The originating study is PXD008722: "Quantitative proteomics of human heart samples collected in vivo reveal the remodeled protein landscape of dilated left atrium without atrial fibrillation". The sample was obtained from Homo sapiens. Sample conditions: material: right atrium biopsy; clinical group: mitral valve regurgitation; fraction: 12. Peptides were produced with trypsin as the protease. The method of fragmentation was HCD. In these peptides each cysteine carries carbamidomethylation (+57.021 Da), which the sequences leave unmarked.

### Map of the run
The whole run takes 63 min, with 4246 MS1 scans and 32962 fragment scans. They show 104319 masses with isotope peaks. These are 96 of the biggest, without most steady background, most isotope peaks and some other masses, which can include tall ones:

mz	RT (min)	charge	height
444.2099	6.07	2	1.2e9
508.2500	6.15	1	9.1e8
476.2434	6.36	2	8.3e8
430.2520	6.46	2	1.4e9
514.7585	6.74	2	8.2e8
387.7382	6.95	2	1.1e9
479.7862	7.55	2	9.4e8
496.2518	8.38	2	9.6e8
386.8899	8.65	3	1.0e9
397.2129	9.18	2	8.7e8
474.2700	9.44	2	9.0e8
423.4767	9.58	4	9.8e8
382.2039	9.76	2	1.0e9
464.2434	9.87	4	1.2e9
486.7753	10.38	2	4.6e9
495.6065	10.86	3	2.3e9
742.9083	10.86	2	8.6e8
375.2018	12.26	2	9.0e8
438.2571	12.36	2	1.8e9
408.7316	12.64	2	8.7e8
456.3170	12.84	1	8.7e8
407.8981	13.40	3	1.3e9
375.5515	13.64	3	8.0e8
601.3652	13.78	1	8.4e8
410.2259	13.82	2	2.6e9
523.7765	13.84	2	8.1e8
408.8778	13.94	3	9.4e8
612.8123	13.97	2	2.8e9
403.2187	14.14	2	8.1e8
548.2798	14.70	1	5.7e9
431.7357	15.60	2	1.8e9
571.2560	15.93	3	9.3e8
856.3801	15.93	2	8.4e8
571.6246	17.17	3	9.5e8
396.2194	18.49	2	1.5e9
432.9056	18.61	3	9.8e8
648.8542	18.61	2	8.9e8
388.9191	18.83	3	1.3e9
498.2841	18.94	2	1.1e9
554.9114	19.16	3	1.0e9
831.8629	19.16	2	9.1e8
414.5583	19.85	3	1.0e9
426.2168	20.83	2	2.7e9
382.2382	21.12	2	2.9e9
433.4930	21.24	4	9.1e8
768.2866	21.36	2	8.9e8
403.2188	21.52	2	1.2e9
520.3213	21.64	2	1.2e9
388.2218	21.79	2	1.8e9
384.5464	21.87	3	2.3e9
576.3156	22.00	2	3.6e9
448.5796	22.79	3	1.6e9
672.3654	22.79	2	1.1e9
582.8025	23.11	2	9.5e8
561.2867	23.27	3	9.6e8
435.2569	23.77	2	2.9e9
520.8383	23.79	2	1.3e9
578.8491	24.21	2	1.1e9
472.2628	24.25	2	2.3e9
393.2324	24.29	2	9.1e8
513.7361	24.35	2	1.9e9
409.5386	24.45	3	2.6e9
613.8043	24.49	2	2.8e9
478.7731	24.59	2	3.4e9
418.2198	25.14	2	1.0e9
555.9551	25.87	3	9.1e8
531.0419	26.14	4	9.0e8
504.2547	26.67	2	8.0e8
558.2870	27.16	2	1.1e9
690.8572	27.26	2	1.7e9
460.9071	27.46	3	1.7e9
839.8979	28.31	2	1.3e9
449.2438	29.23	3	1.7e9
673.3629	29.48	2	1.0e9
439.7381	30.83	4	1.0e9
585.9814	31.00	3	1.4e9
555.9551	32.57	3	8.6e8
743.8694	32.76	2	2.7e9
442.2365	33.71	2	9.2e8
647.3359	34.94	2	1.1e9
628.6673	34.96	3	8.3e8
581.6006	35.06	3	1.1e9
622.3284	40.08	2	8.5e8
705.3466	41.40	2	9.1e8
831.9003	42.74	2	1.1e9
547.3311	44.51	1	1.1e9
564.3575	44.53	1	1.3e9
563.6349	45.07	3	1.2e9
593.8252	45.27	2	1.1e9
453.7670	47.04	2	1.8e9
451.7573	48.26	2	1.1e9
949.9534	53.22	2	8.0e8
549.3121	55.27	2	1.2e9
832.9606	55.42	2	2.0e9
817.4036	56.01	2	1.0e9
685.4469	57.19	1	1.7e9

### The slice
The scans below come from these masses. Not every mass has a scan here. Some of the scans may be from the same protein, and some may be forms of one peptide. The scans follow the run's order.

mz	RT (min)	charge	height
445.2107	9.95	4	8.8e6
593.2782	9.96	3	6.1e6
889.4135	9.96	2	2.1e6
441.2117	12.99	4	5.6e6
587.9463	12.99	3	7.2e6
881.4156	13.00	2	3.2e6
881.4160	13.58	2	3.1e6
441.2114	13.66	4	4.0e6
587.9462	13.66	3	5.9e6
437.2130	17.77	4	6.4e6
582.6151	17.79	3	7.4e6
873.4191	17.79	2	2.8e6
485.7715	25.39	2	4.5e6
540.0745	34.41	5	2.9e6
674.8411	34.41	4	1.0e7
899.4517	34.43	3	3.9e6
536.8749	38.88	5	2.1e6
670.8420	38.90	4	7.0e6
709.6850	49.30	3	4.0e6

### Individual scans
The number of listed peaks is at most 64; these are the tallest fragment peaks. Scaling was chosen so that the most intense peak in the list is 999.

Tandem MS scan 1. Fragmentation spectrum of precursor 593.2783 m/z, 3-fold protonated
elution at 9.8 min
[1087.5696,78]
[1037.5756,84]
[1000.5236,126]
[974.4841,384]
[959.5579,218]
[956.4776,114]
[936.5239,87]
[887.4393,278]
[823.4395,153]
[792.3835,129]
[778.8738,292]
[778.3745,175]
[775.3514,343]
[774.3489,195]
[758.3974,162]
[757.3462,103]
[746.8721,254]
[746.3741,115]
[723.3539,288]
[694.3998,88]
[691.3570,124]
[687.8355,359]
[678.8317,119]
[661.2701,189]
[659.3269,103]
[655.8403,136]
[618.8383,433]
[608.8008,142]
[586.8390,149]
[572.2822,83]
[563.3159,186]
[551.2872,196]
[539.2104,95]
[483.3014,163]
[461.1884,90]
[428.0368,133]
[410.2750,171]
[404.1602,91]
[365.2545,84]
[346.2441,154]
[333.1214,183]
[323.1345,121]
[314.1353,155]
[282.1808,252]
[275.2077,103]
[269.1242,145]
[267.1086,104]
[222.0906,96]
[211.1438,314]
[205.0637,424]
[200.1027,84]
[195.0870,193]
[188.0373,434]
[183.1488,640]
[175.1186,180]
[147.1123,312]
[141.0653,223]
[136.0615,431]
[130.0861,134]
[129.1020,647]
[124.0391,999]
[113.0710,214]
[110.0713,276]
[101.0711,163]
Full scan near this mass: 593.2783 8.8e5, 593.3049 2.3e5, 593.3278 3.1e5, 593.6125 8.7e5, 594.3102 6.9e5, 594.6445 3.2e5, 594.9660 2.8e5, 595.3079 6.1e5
Candidates:
1) GM[+15.9949]QAGTDTLEM[+15.9949]QHAKK, probability 99%
From: Nebulette (NEBL, O76041)
Ion assignments:
  129.1020 y1-H2O
  205.0637 b2
  687.8355 y12^2
  147.1123 y1
  778.8738 y14-NH3^2
  723.3539 y13^2
  887.4393 y7
  110.0713 Imm-H
  141.0653 b2-CH4SO
  551.2872 y9^2
  333.1214 b3
  778.3745 y14-H2O^2
  101.0711 Imm-Q
  483.3014 y4
  758.3974 y6
  346.2441 y3
  823.4395 y7-CH4SO
  269.1242 b3-CH4SO
  608.8008 y10^2
  655.8403 y12-CH4SO^2
  130.0861 y1-NH3
  1000.5236 y8
  691.3570 y13-CH4SO^2
  678.8317 y12-H2O^2
  275.2077 y2
  659.3269 y11^2
  404.1602 b4
  694.3998 y6-CH4SO
  936.5239 y8-CH4SO
  1037.5756 y9-CH4SO

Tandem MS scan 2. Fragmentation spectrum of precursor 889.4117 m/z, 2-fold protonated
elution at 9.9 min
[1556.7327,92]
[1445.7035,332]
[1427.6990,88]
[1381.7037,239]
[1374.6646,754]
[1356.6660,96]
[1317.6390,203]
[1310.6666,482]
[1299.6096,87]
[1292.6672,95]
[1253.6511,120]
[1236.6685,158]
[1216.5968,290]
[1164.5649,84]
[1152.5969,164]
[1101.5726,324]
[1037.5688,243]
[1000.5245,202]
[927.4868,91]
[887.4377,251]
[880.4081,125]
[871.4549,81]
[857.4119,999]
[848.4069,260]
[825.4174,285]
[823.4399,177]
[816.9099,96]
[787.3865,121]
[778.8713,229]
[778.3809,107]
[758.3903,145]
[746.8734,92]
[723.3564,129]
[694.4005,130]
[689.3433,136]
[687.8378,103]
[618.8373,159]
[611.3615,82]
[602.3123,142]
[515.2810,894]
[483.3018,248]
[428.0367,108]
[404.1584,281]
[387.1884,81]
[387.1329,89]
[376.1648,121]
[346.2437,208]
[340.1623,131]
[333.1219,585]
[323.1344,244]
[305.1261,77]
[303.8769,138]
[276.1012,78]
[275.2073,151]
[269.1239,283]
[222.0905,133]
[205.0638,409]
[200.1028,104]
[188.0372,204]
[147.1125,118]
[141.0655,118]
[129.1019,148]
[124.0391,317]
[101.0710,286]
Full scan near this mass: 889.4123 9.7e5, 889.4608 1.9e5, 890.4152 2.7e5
The same neutral mass as scan 1, at another charge and at about the same time. Recurring here: scan 1's y2, y3, y4, y6, y7, y8, y12^2 and y13^2.
Candidates:
1) GM[+15.9949]QAGTDTLEM[+15.9949]QHAKK, probability 99%
From: Nebulette (NEBL, O76041)
Ion assignments:
  857.4119 prec-CH4SO^2
  1374.6646 y12
  333.1219 b3
  1310.6666 y12-CH4SO
  205.0638 b2
  1445.7035 y13
  1101.5726 y9
  1216.5968 y10
  101.0710 Imm-Q
  269.1239 b3-CH4SO
  404.1584 b4
  887.4377 y7
  483.3018 y4
  1037.5688 y9-CH4SO
  1381.7037 y13-CH4SO
  778.8713 y14-NH3^2
  346.2437 y3
  1317.6390 y11
  1000.5245 y8
  823.4399 y7-CH4SO
  1152.5969 y10-CH4SO
  275.2073 y2
  129.1019 y1-H2O
  758.3903 y6
  340.1623 b4-CH4SO
  694.4005 y6-CH4SO
  723.3564 y13^2
  880.4081 prec-H2O^2
  787.3865 y14^2
  376.1648 a4
  1253.6511 y11-CH4SO
  147.1125 y1
  141.0655 b2-CH4SO
  778.3809 y14-H2O^2
  200.1028 internal QA
  687.8378 y12^2
  1356.6660 y12-H2O
  1556.7327 y14-NH3
  387.1329 b4-NH3
  1427.6990 y13-H2O
  611.3615 y5
  276.1012 internal M[+15.9949]Q
  305.1261 a3

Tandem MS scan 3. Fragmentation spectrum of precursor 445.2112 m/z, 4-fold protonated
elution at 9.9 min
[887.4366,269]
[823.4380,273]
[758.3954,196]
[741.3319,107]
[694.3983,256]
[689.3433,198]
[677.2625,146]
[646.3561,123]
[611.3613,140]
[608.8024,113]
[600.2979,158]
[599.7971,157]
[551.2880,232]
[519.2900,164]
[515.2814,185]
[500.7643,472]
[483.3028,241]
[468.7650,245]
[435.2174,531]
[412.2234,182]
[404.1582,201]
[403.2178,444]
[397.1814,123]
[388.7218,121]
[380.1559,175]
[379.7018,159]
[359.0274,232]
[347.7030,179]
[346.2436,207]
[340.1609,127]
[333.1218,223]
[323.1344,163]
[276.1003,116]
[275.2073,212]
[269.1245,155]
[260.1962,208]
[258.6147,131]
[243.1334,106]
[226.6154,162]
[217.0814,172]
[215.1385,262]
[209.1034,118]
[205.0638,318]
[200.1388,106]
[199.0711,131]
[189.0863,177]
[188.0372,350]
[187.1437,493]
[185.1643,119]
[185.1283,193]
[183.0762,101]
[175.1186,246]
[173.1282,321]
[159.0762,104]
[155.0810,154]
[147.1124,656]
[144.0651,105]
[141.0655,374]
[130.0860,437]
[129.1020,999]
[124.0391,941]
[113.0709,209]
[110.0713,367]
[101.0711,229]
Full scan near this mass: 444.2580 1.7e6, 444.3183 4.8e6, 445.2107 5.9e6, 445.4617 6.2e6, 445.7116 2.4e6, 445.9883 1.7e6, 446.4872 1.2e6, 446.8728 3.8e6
Same neutral mass as scan 1, at another charge and at about the same time. The peaks in common include scan 1's y1, y2, y3, y4, y6, y7, y9^2 and y10^2.
Candidates:
1) GM[+15.9949]QAGTDTLEM[+15.9949]QHAKK, probability 99%
From: Nebulette (NEBL, O76041)
Ion assignments:
  129.1020 y1-H2O
  147.1124 y1
  435.2174 y7-H2O^2
  500.7643 y8^2
  130.0860 y1-NH3
  141.0655 b2-CH4SO
  110.0713 Imm-H
  205.0638 b2
  823.4380 y7-CH4SO
  887.4366 y7
  694.3983 y6-CH4SO
  468.7650 y8-CH4SO^2
  483.3028 y4
  551.2880 y9^2
  101.0711 Imm-Q
  333.1218 b3
  275.2073 y2
  346.2436 y3
  404.1582 b4
  758.3954 y6
  347.7030 y6-CH4SO^2
  519.2900 y9-CH4SO^2
  379.7018 y6^2
  600.2979 y10-H2O^2+i
  599.7971 y10-H2O^2
  269.1245 b3-CH4SO
  611.3613 y5
  340.1609 b4-CH4SO
  397.1814 b5-CH4SO
  608.8024 y10^2

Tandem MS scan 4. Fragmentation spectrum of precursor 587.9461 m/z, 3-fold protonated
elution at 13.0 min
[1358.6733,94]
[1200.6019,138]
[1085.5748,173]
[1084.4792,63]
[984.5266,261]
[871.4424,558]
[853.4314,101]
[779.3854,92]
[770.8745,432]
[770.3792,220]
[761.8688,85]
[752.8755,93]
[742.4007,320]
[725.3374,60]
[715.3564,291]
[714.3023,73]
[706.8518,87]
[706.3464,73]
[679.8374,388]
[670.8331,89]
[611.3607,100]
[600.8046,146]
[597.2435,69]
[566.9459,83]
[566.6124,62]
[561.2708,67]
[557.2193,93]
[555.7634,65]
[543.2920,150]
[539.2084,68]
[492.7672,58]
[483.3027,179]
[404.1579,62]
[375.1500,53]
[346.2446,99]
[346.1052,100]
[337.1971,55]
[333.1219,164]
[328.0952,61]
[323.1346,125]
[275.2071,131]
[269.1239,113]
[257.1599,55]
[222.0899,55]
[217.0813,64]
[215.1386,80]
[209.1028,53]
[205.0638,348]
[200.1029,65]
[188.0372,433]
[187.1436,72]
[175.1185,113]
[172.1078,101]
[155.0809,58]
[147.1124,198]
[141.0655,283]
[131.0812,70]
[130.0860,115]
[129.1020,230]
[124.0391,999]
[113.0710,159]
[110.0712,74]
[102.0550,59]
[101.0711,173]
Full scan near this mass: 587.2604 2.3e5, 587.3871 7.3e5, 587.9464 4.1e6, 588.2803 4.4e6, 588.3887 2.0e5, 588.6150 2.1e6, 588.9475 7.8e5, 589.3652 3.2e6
Relative to scan 2, this peptide measures about 15.99 Da lighter. Recurring here: that scan's b2, b3, b4, y1, y2, y3, y4 and y5. Shifted by that mass: that scan's y6 to 742.4007, y7 to 871.4424, y8 to 984.5266, y9 to 1085.5748, y10 to 1200.6019.
Candidates:
1) GM[+15.9949]QAGTDTLEMQHAKK, probability 99%
From: Nebulette (NEBL, O76041)
Ion assignments:
  871.4424 y7
  770.8745 y14-NH3^2
  679.8374 y12^2
  205.0638 b2
  742.4007 y6
  715.3564 y13^2
  141.0655 b2-CH4SO
  984.5266 y8
  129.1020 y1-H2O
  770.3792 y14-H2O^2
  147.1124 y1
  483.3027 y4
  1085.5748 y9
  101.0711 Imm-Q
  333.1219 b3
  543.2920 y9^2
  600.8046 y10^2
  1200.6019 y10
  275.2071 y2
  130.0860 y1-NH3
  269.1239 b3-CH4SO
  172.1078 internal QA-CO
  853.4314 y7-H2O
  611.3607 y5
  346.2446 y3
  1358.6733 y12
  779.3854 y14^2
  670.8331 y12-H2O^2
  706.8518 y13-H2O^2+i
  566.9459 prec-CH4SO^3+i
  215.1386 internal TL
  110.0712 Imm-H
  706.3464 y13-H2O^2
  714.3023 b8-CH4SO
  187.1436 internal TL-CO
  200.1029 internal QA
  217.0813 internal TD
  404.1579 b4
  566.6124 prec-CH4SO^3
  102.0550 Imm-E
  492.7672 y8^2
  337.1971 internal HAK
  375.1500 internal GTDT
  209.1028 internal HA

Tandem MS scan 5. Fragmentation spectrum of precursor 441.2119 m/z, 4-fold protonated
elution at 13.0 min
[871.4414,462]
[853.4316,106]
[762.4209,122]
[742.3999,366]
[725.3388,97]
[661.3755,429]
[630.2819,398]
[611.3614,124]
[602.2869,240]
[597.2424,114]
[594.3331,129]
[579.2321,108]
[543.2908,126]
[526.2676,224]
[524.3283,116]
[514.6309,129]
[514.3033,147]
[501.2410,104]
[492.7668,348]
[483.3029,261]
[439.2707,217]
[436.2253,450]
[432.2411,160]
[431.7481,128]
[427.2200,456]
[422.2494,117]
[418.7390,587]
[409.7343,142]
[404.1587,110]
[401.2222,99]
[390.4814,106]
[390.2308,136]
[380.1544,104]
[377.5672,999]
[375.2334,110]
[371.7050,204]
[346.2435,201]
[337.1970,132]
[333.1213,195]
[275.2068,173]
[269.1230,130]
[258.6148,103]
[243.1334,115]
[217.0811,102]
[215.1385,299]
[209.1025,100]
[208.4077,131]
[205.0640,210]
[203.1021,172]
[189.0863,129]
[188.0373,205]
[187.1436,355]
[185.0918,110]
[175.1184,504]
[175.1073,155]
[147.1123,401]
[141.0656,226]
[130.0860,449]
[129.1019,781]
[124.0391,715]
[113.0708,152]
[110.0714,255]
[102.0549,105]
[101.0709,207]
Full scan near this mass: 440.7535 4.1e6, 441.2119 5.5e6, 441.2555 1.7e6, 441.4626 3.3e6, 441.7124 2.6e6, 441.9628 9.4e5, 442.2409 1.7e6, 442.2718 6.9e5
Same neutral mass as scan 4, at another charge and at about the same time. The peaks in common include scan 4's y2, y3, y4, y5, y6, y7, y8^2 and y9^2.
Candidates:
1) GM[+15.9949]QAGTDTLEMQHAKK, probability 99%
From: Nebulette (NEBL, O76041)
Ion assignments:
  129.1019 y1-H2O
  871.4414 y7
  427.2200 y7-H2O^2
  436.2253 y7^2
  130.0860 y1-NH3
  147.1123 y1
  742.3999 y6
  492.7668 y8^2
  483.3029 y4
  110.0714 Imm-H
  141.0656 b2-CH4SO
  205.0640 b2
  101.0709 Imm-Q
  371.7050 y6^2
  346.2435 y3
  333.1213 b3
  275.2068 y2
  337.1970 internal HAK
  269.1230 b3-CH4SO
  594.3331 y5-NH3
  543.2908 y9^2
  611.3614 y5
  404.1587 b4
  853.4316 y7-H2O
  102.0549 Imm-E

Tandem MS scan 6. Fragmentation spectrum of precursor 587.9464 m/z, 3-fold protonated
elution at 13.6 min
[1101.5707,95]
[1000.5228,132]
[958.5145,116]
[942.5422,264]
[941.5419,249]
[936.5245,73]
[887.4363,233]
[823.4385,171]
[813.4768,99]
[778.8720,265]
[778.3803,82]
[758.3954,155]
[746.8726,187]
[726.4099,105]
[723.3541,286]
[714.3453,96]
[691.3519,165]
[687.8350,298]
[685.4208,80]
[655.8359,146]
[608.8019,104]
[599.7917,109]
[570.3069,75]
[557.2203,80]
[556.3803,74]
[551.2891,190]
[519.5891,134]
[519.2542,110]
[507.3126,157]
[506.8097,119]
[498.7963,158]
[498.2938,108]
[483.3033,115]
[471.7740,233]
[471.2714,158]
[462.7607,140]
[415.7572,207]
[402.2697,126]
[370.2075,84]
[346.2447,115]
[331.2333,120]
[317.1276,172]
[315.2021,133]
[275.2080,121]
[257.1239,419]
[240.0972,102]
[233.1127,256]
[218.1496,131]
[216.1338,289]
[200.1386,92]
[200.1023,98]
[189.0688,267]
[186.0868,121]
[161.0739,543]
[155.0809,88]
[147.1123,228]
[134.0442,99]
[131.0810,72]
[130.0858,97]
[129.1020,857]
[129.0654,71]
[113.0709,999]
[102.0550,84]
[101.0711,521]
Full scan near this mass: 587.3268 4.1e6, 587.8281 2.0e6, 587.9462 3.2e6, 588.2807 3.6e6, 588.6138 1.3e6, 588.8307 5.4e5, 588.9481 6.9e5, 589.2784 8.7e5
Same precursor as scan 4. A modification may sit on another residue here, which would move the fragments between the two sites. Shared peaks include that scan's y1, y2, y3 and y4.
Candidates:
1) GMQAGTDTLEM[+15.9949]QHAKK, probability 99%
From: Nebulette (NEBL, O76041)
Ion assignments:
  129.1020 y1-H2O
  161.0739 a2
  101.0711 Imm-Q
  257.1239 internal QAG
  687.8350 y12^2
  723.3541 y13^2
  189.0688 b2
  778.8720 y14-NH3^2
  887.4363 y7
  147.1123 y1
  551.2891 y9^2
  317.1276 b3
  823.4385 y7-CH4SO
  691.3519 y13-CH4SO^2
  758.3954 y6
  655.8359 y12-CH4SO^2
  1000.5228 y8
  275.2080 y2
  483.3033 y4
  346.2447 y3
  599.7917 y10-H2O^2
  608.8019 y10^2
  130.0858 y1-NH3
  714.3453 y13-H2O^2
  1101.5707 y9
  102.0550 Imm-E
  778.3803 y14-H2O^2
  936.5245 y8-CH4SO

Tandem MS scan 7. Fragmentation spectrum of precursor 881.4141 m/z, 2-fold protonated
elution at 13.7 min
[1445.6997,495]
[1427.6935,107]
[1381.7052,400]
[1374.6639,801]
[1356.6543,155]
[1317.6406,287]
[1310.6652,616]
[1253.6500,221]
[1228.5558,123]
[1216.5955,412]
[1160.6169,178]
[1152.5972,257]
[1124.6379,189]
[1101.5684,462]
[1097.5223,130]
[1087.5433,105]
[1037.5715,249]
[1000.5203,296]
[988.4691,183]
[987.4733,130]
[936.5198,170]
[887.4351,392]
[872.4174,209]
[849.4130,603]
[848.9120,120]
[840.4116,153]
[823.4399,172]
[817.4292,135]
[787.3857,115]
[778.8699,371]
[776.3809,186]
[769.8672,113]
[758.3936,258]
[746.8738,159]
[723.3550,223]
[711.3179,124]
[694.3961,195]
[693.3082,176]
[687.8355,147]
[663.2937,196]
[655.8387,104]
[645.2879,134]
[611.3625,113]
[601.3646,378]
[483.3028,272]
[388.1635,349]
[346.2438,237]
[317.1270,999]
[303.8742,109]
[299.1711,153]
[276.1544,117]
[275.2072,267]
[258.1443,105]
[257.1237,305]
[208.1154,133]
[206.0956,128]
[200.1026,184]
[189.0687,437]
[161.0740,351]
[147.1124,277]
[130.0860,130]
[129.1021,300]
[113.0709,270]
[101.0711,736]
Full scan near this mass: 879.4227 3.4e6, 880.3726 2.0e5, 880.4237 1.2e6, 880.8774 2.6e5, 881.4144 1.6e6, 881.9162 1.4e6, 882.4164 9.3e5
The same neutral mass as scan 4, in a different charge state. A modification may sit on another residue here, which would move the fragments between the two sites. The peaks in common include that scan's y1, y2, y3, y4 and y5.
Candidates:
1) GMQAGTDTLEM[+15.9949]QHAKK, probability 99%
From: Nebulette (NEBL, O76041)
Ion assignments:
  317.1270 b3
  1374.6639 y12
  101.0711 Imm-Q
  1310.6652 y12-CH4SO
  849.4130 prec-CH4SO^2
  1445.6997 y13
  1101.5684 y9
  189.0687 b2
  1216.5955 y10
  1381.7052 y13-CH4SO
  887.4351 y7
  778.8699 y14-NH3^2
  161.0740 a2
  388.1635 b4
  257.1237 internal QAG
  129.1021 y1-H2O
  1000.5203 y8
  1317.6406 y11
  147.1124 y1
  483.3028 y4
  275.2072 y2
  758.3936 y6
  1152.5972 y10-CH4SO
  1037.5715 y9-CH4SO
  346.2438 y3
  723.3550 y13^2
  1253.6500 y11-CH4SO
  694.3961 y6-CH4SO
  200.1026 internal QA
  823.4399 y7-CH4SO
  936.5198 y8-CH4SO
  1356.6543 y12-H2O
  687.8355 y12^2
  130.0860 y1-NH3
  787.3857 y14^2
  611.3625 y5
  1427.6935 y13-H2O
  655.8387 y12-CH4SO^2

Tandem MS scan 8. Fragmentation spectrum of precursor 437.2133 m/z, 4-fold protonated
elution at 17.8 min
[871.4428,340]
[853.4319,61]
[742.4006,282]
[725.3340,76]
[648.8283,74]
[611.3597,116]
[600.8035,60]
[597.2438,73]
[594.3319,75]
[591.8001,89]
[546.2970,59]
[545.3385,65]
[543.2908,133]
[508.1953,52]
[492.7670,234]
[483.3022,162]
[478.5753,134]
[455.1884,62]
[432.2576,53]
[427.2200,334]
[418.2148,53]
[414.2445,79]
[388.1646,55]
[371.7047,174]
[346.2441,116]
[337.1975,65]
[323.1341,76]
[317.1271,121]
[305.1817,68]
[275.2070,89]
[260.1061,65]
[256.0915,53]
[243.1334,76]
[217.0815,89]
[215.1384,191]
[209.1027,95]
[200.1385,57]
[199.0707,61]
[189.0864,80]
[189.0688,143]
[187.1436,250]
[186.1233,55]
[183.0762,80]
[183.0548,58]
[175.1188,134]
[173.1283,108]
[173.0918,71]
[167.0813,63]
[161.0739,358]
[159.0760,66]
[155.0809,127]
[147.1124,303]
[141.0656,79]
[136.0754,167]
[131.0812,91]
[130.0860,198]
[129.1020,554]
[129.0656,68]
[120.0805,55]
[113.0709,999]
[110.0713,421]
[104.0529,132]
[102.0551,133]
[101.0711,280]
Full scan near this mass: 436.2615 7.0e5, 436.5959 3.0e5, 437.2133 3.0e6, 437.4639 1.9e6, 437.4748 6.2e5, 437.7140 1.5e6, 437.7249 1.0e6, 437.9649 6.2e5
Relative to scan 7, the neutral mass is about 15.99 Da lighter. The peaks in common include that scan's b2, b3, b4, y1, y2, y3, y4 and y5. Moved by the same mass: that scan's y6 to 742.4006, y7 to 871.4428.
Candidates:
1) GMQAGTDTLEMQHAKK, probability 99%
From: Nebulette (NEBL, O76041)
Ion assignments:
  129.1020 y1-H2O
  110.0713 Imm-H
  161.0739 a2
  871.4428 y7
  427.2200 y7-H2O^2
  147.1124 y1
  742.4006 y6
  101.0711 Imm-Q
  187.1436 internal TL-CO
  492.7670 y8^2
  130.0860 y1-NH3
  215.1384 internal TL
  371.7047 y6^2
  483.3022 y4
  189.0688 b2
  102.0551 Imm-E
  543.2908 y9^2
  104.0529 Imm-M
  317.1271 b3
  611.3597 y5
  346.2441 y3
  209.1027 internal HA
  131.0812 internal GT-CO
  591.8001 y10-H2O^2
  217.0815 internal TD
  275.2070 y2
  189.0864 internal TD-CO
  141.0656 internal GT-H2O
  243.1334 internal LE
  594.3319 y5-NH3
  129.0656 internal AG
  159.0760 internal GT
  260.1061 internal MQ
  337.1975 internal HAK
  199.0707 internal TD-H2O
  853.4319 y7-H2O
  600.8035 y10^2
  200.1385 internal AK
  388.1646 b4

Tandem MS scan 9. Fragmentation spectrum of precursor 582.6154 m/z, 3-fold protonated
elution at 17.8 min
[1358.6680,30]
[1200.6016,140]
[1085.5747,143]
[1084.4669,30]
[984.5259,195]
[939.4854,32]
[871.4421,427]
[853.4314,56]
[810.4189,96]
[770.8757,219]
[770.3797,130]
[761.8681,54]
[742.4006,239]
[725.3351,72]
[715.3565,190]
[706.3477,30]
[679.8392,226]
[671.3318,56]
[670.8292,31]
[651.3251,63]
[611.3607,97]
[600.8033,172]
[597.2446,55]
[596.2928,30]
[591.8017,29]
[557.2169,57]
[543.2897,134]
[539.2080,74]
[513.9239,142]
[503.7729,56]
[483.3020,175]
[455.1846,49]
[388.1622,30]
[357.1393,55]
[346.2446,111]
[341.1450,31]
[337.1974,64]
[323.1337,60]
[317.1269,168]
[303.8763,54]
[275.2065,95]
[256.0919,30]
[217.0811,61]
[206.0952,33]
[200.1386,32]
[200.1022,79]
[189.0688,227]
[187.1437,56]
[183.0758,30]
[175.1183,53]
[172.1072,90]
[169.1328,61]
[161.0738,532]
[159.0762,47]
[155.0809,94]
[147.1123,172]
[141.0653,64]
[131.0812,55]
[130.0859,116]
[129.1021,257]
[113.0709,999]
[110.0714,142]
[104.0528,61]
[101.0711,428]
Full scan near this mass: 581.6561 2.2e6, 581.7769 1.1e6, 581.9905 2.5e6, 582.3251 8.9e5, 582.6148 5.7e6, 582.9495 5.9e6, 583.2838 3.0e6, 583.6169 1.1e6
The same neutral mass as scan 8, in a different charge state and at about the same time. Recurring here: scan 8's y2, y3, y4, y5, y6, y7, y9^2 and y10^2.
Candidates:
1) GMQAGTDTLEMQHAKK, probability 99%
From: Nebulette (NEBL, O76041)
Ion assignments:
  161.0738 a2
  101.0711 Imm-Q
  871.4421 y7
  129.1021 y1-H2O
  742.4006 y6
  189.0688 b2
  679.8392 y12^2
  770.8757 y14-NH3^2
  984.5259 y8
  715.3565 y13^2
  483.3020 y4
  600.8033 y10^2
  147.1123 y1
  317.1269 b3
  1085.5747 y9
  110.0714 Imm-H
  1200.6016 y10
  543.2897 y9^2
  770.3797 y14-H2O^2
  130.0859 y1-NH3
  346.2446 y3
  611.3607 y5
  275.2065 y2
  172.1072 internal QA-CO
  200.1022 internal QA
  141.0653 internal GT-H2O
  337.1974 internal HAK
  651.3251 y11^2
  217.0811 internal TD
  104.0528 Imm-M
  853.4314 y7-H2O
  131.0812 internal GT-CO
  159.0762 internal GT
  200.1386 internal AK
  670.8292 y12-H2O^2
  706.3477 y13-H2O^2
  1358.6680 y12
  388.1622 b4
  591.8017 y10-H2O^2

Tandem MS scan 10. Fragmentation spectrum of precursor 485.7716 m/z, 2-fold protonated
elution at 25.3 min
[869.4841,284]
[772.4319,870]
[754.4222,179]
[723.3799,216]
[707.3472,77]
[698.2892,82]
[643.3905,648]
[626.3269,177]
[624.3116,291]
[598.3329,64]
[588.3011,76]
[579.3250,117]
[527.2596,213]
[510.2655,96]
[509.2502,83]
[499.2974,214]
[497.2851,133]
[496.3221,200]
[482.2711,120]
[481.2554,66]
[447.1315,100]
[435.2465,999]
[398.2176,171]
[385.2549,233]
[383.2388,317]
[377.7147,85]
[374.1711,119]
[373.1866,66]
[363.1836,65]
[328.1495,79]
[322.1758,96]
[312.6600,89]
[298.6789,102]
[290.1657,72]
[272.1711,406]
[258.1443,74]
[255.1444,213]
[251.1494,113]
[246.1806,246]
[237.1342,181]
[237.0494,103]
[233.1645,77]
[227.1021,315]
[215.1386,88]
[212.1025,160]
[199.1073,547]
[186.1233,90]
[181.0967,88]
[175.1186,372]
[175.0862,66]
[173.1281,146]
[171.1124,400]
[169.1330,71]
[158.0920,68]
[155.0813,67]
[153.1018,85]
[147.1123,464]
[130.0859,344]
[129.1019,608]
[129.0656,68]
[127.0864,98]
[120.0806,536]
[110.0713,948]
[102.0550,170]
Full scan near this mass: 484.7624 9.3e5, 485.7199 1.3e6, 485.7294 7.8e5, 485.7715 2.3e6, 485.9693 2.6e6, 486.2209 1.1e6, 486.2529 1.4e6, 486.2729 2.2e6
Candidates:
1) TPEFLHVK, probability 99%
From: Nebulette (NEBL, O76041)
Ion assignments:
  435.2465 y7^2
  110.0713 Imm-H
  772.4319 y6
  643.3905 y5
  129.1019 y1-H2O
  199.1073 b2
  120.0806 Imm-F
  147.1123 y1
  171.1124 a2
  130.0859 y1-NH3
  383.2388 y3
  227.1021 internal PE
  624.3116 internal PEFLH
  869.4841 y7
  246.1806 y2
  723.3799 internal PEFLHV
  527.2596 internal EFLH
  496.3221 y4
  237.1342 internal HV
  754.4222 y6-H2O
  398.2176 internal FLH
  102.0550 Imm-E
  497.2851 internal FLHV
  374.1711 internal PEF
  251.1494 internal LH
  181.0967 b2-H2O
  377.7147 y6-H2O^2
  328.1495 b3
  707.3472 b6-H2O
  588.3011 b5
  363.1836 b6^2

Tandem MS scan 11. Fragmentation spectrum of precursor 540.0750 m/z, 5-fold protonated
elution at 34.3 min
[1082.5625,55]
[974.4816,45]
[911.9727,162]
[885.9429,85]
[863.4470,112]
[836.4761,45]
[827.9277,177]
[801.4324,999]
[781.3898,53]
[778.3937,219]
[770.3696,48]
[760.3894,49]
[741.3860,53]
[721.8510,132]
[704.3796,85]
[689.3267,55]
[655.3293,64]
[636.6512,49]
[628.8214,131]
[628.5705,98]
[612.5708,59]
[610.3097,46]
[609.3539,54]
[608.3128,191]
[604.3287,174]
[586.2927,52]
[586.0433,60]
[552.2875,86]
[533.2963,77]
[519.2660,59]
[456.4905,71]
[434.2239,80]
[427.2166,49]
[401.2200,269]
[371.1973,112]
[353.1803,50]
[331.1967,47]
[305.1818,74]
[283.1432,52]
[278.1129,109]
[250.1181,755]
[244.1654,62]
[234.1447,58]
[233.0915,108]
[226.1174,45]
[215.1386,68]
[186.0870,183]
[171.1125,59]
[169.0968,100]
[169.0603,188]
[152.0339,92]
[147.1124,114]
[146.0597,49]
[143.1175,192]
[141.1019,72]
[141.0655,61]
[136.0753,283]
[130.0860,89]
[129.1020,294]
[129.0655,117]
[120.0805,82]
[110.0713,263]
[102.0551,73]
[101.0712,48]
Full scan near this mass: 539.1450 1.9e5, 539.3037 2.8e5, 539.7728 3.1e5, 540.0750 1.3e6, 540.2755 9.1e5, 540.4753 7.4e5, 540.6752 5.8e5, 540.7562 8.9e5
Candidates:
1) GQGIM[+15.9949]NKEPAVIGRPDFEHAVEASK, probability 99%
From: Nebulette (NEBL, O76041)
Ion assignments:
  129.1020 y1-H2O
  110.0713 Imm-H
  778.3937 y14^2
  608.3128 y17^3
  169.0603 b2-NH3
  186.0870 b2
  827.9277 y15^2
  604.3287 y6
  911.9727 y17^2
  721.8510 y13^2
  147.1124 y1
  863.4470 y16^2
  371.1973 y7^2
  130.0860 y1-NH3
  552.2875 y15^3
  120.0805 Imm-F
  434.2239 y4
  533.2963 y5
  305.1818 y3
  102.0551 Imm-E
  519.2660 y14^3
  234.1447 y2
  741.3860 y7
  101.0712 Imm-Q

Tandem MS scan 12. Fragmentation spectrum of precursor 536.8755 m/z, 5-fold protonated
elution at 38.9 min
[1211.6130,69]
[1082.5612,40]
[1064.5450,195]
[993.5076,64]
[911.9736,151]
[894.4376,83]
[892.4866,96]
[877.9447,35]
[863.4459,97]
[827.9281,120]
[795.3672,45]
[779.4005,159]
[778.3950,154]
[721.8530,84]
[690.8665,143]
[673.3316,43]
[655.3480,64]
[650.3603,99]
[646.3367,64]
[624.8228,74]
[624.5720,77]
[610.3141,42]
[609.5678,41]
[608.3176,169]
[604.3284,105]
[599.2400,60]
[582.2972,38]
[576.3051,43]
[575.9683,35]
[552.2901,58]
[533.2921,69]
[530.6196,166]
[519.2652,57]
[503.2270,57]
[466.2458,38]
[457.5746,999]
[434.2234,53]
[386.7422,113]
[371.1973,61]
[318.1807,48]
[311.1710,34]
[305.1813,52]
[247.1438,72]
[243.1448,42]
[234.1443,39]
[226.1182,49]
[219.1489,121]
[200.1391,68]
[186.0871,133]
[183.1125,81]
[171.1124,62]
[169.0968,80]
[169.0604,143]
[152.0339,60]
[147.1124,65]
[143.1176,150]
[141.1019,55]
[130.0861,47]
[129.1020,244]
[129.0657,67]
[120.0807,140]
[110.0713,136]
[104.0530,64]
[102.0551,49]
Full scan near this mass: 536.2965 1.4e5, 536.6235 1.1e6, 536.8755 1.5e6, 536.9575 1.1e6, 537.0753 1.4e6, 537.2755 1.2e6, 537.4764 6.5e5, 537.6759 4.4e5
Compared with scan 11, this peptide measures about 16.00 Da lighter. Shared peaks include scan 11's y13^2, y14^2, y14^3, y15^2, y15^3, y16^2, y17^2 and y17^3.
Candidates:
1) GQGIMNKEPAVIGRPDFEHAVEASK, probability 99%
From: Nebulette (NEBL, O76041)
Ion assignments:
  129.1020 y1-H2O
  608.3176 y17^3
  778.3950 y14^2
  911.9736 y17^2
  169.0604 b2-NH3
  120.0807 Imm-F
  110.0713 Imm-H
  186.0871 b2
  827.9281 y15^2
  604.3284 y6
  863.4459 y16^2
  721.8530 y13^2
  533.2921 y5
  147.1124 y1
  104.0530 Imm-M
  371.1973 y7^2
  552.2901 y15^3
  519.2652 y14^3
  503.2270 internal MNKE
  434.2234 y4
  305.1813 y3
  102.0551 Imm-E
  130.0861 y1-NH3
  576.3051 y16^3+i
  234.1443 y2
  575.9683 y16^3

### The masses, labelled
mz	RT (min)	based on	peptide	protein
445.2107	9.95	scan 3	GM[+15.9949]QAGTDTLEM[+15.9949]QHAKK	NEBL
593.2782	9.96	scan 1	GM[+15.9949]QAGTDTLEM[+15.9949]QHAKK	NEBL
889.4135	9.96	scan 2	GM[+15.9949]QAGTDTLEM[+15.9949]QHAKK	NEBL
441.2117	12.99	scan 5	GM[+15.9949]QAGTDTLEMQHAKK	NEBL
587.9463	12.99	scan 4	GM[+15.9949]QAGTDTLEMQHAKK	NEBL
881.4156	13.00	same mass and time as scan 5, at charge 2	GM[+15.9949]QAGTDTLEMQHAKK	NEBL
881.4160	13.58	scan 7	GMQAGTDTLEM[+15.9949]QHAKK	NEBL
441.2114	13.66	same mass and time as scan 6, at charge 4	GMQAGTDTLEM[+15.9949]QHAKK	NEBL
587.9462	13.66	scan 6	GMQAGTDTLEM[+15.9949]QHAKK	NEBL
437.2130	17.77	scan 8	GMQAGTDTLEMQHAKK	NEBL
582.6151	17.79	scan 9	GMQAGTDTLEMQHAKK	NEBL
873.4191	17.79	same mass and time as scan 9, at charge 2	GMQAGTDTLEMQHAKK	NEBL
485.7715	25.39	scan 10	TPEFLHVK	NEBL
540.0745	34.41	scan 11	GQGIM[+15.9949]NKEPAVIGRPDFEHAVEASK	NEBL
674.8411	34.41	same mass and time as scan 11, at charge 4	GQGIM[+15.9949]NKEPAVIGRPDFEHAVEASK	NEBL
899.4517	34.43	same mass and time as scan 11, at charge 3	GQGIM[+15.9949]NKEPAVIGRPDFEHAVEASK	NEBL
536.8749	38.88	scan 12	GQGIMNKEPAVIGRPDFEHAVEASK	NEBL
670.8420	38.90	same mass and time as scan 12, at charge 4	GQGIMNKEPAVIGRPDFEHAVEASK	NEBL
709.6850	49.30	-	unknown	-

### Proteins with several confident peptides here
- Scans 1, 2, 3, 4, 5, 6, 7, 8, 9, 10, 11 and 12: 3 peptides of Nebulette (NEBL, O76041). These scans cover residues 200-224, 394-401 and 461-476 of its 1014 residues.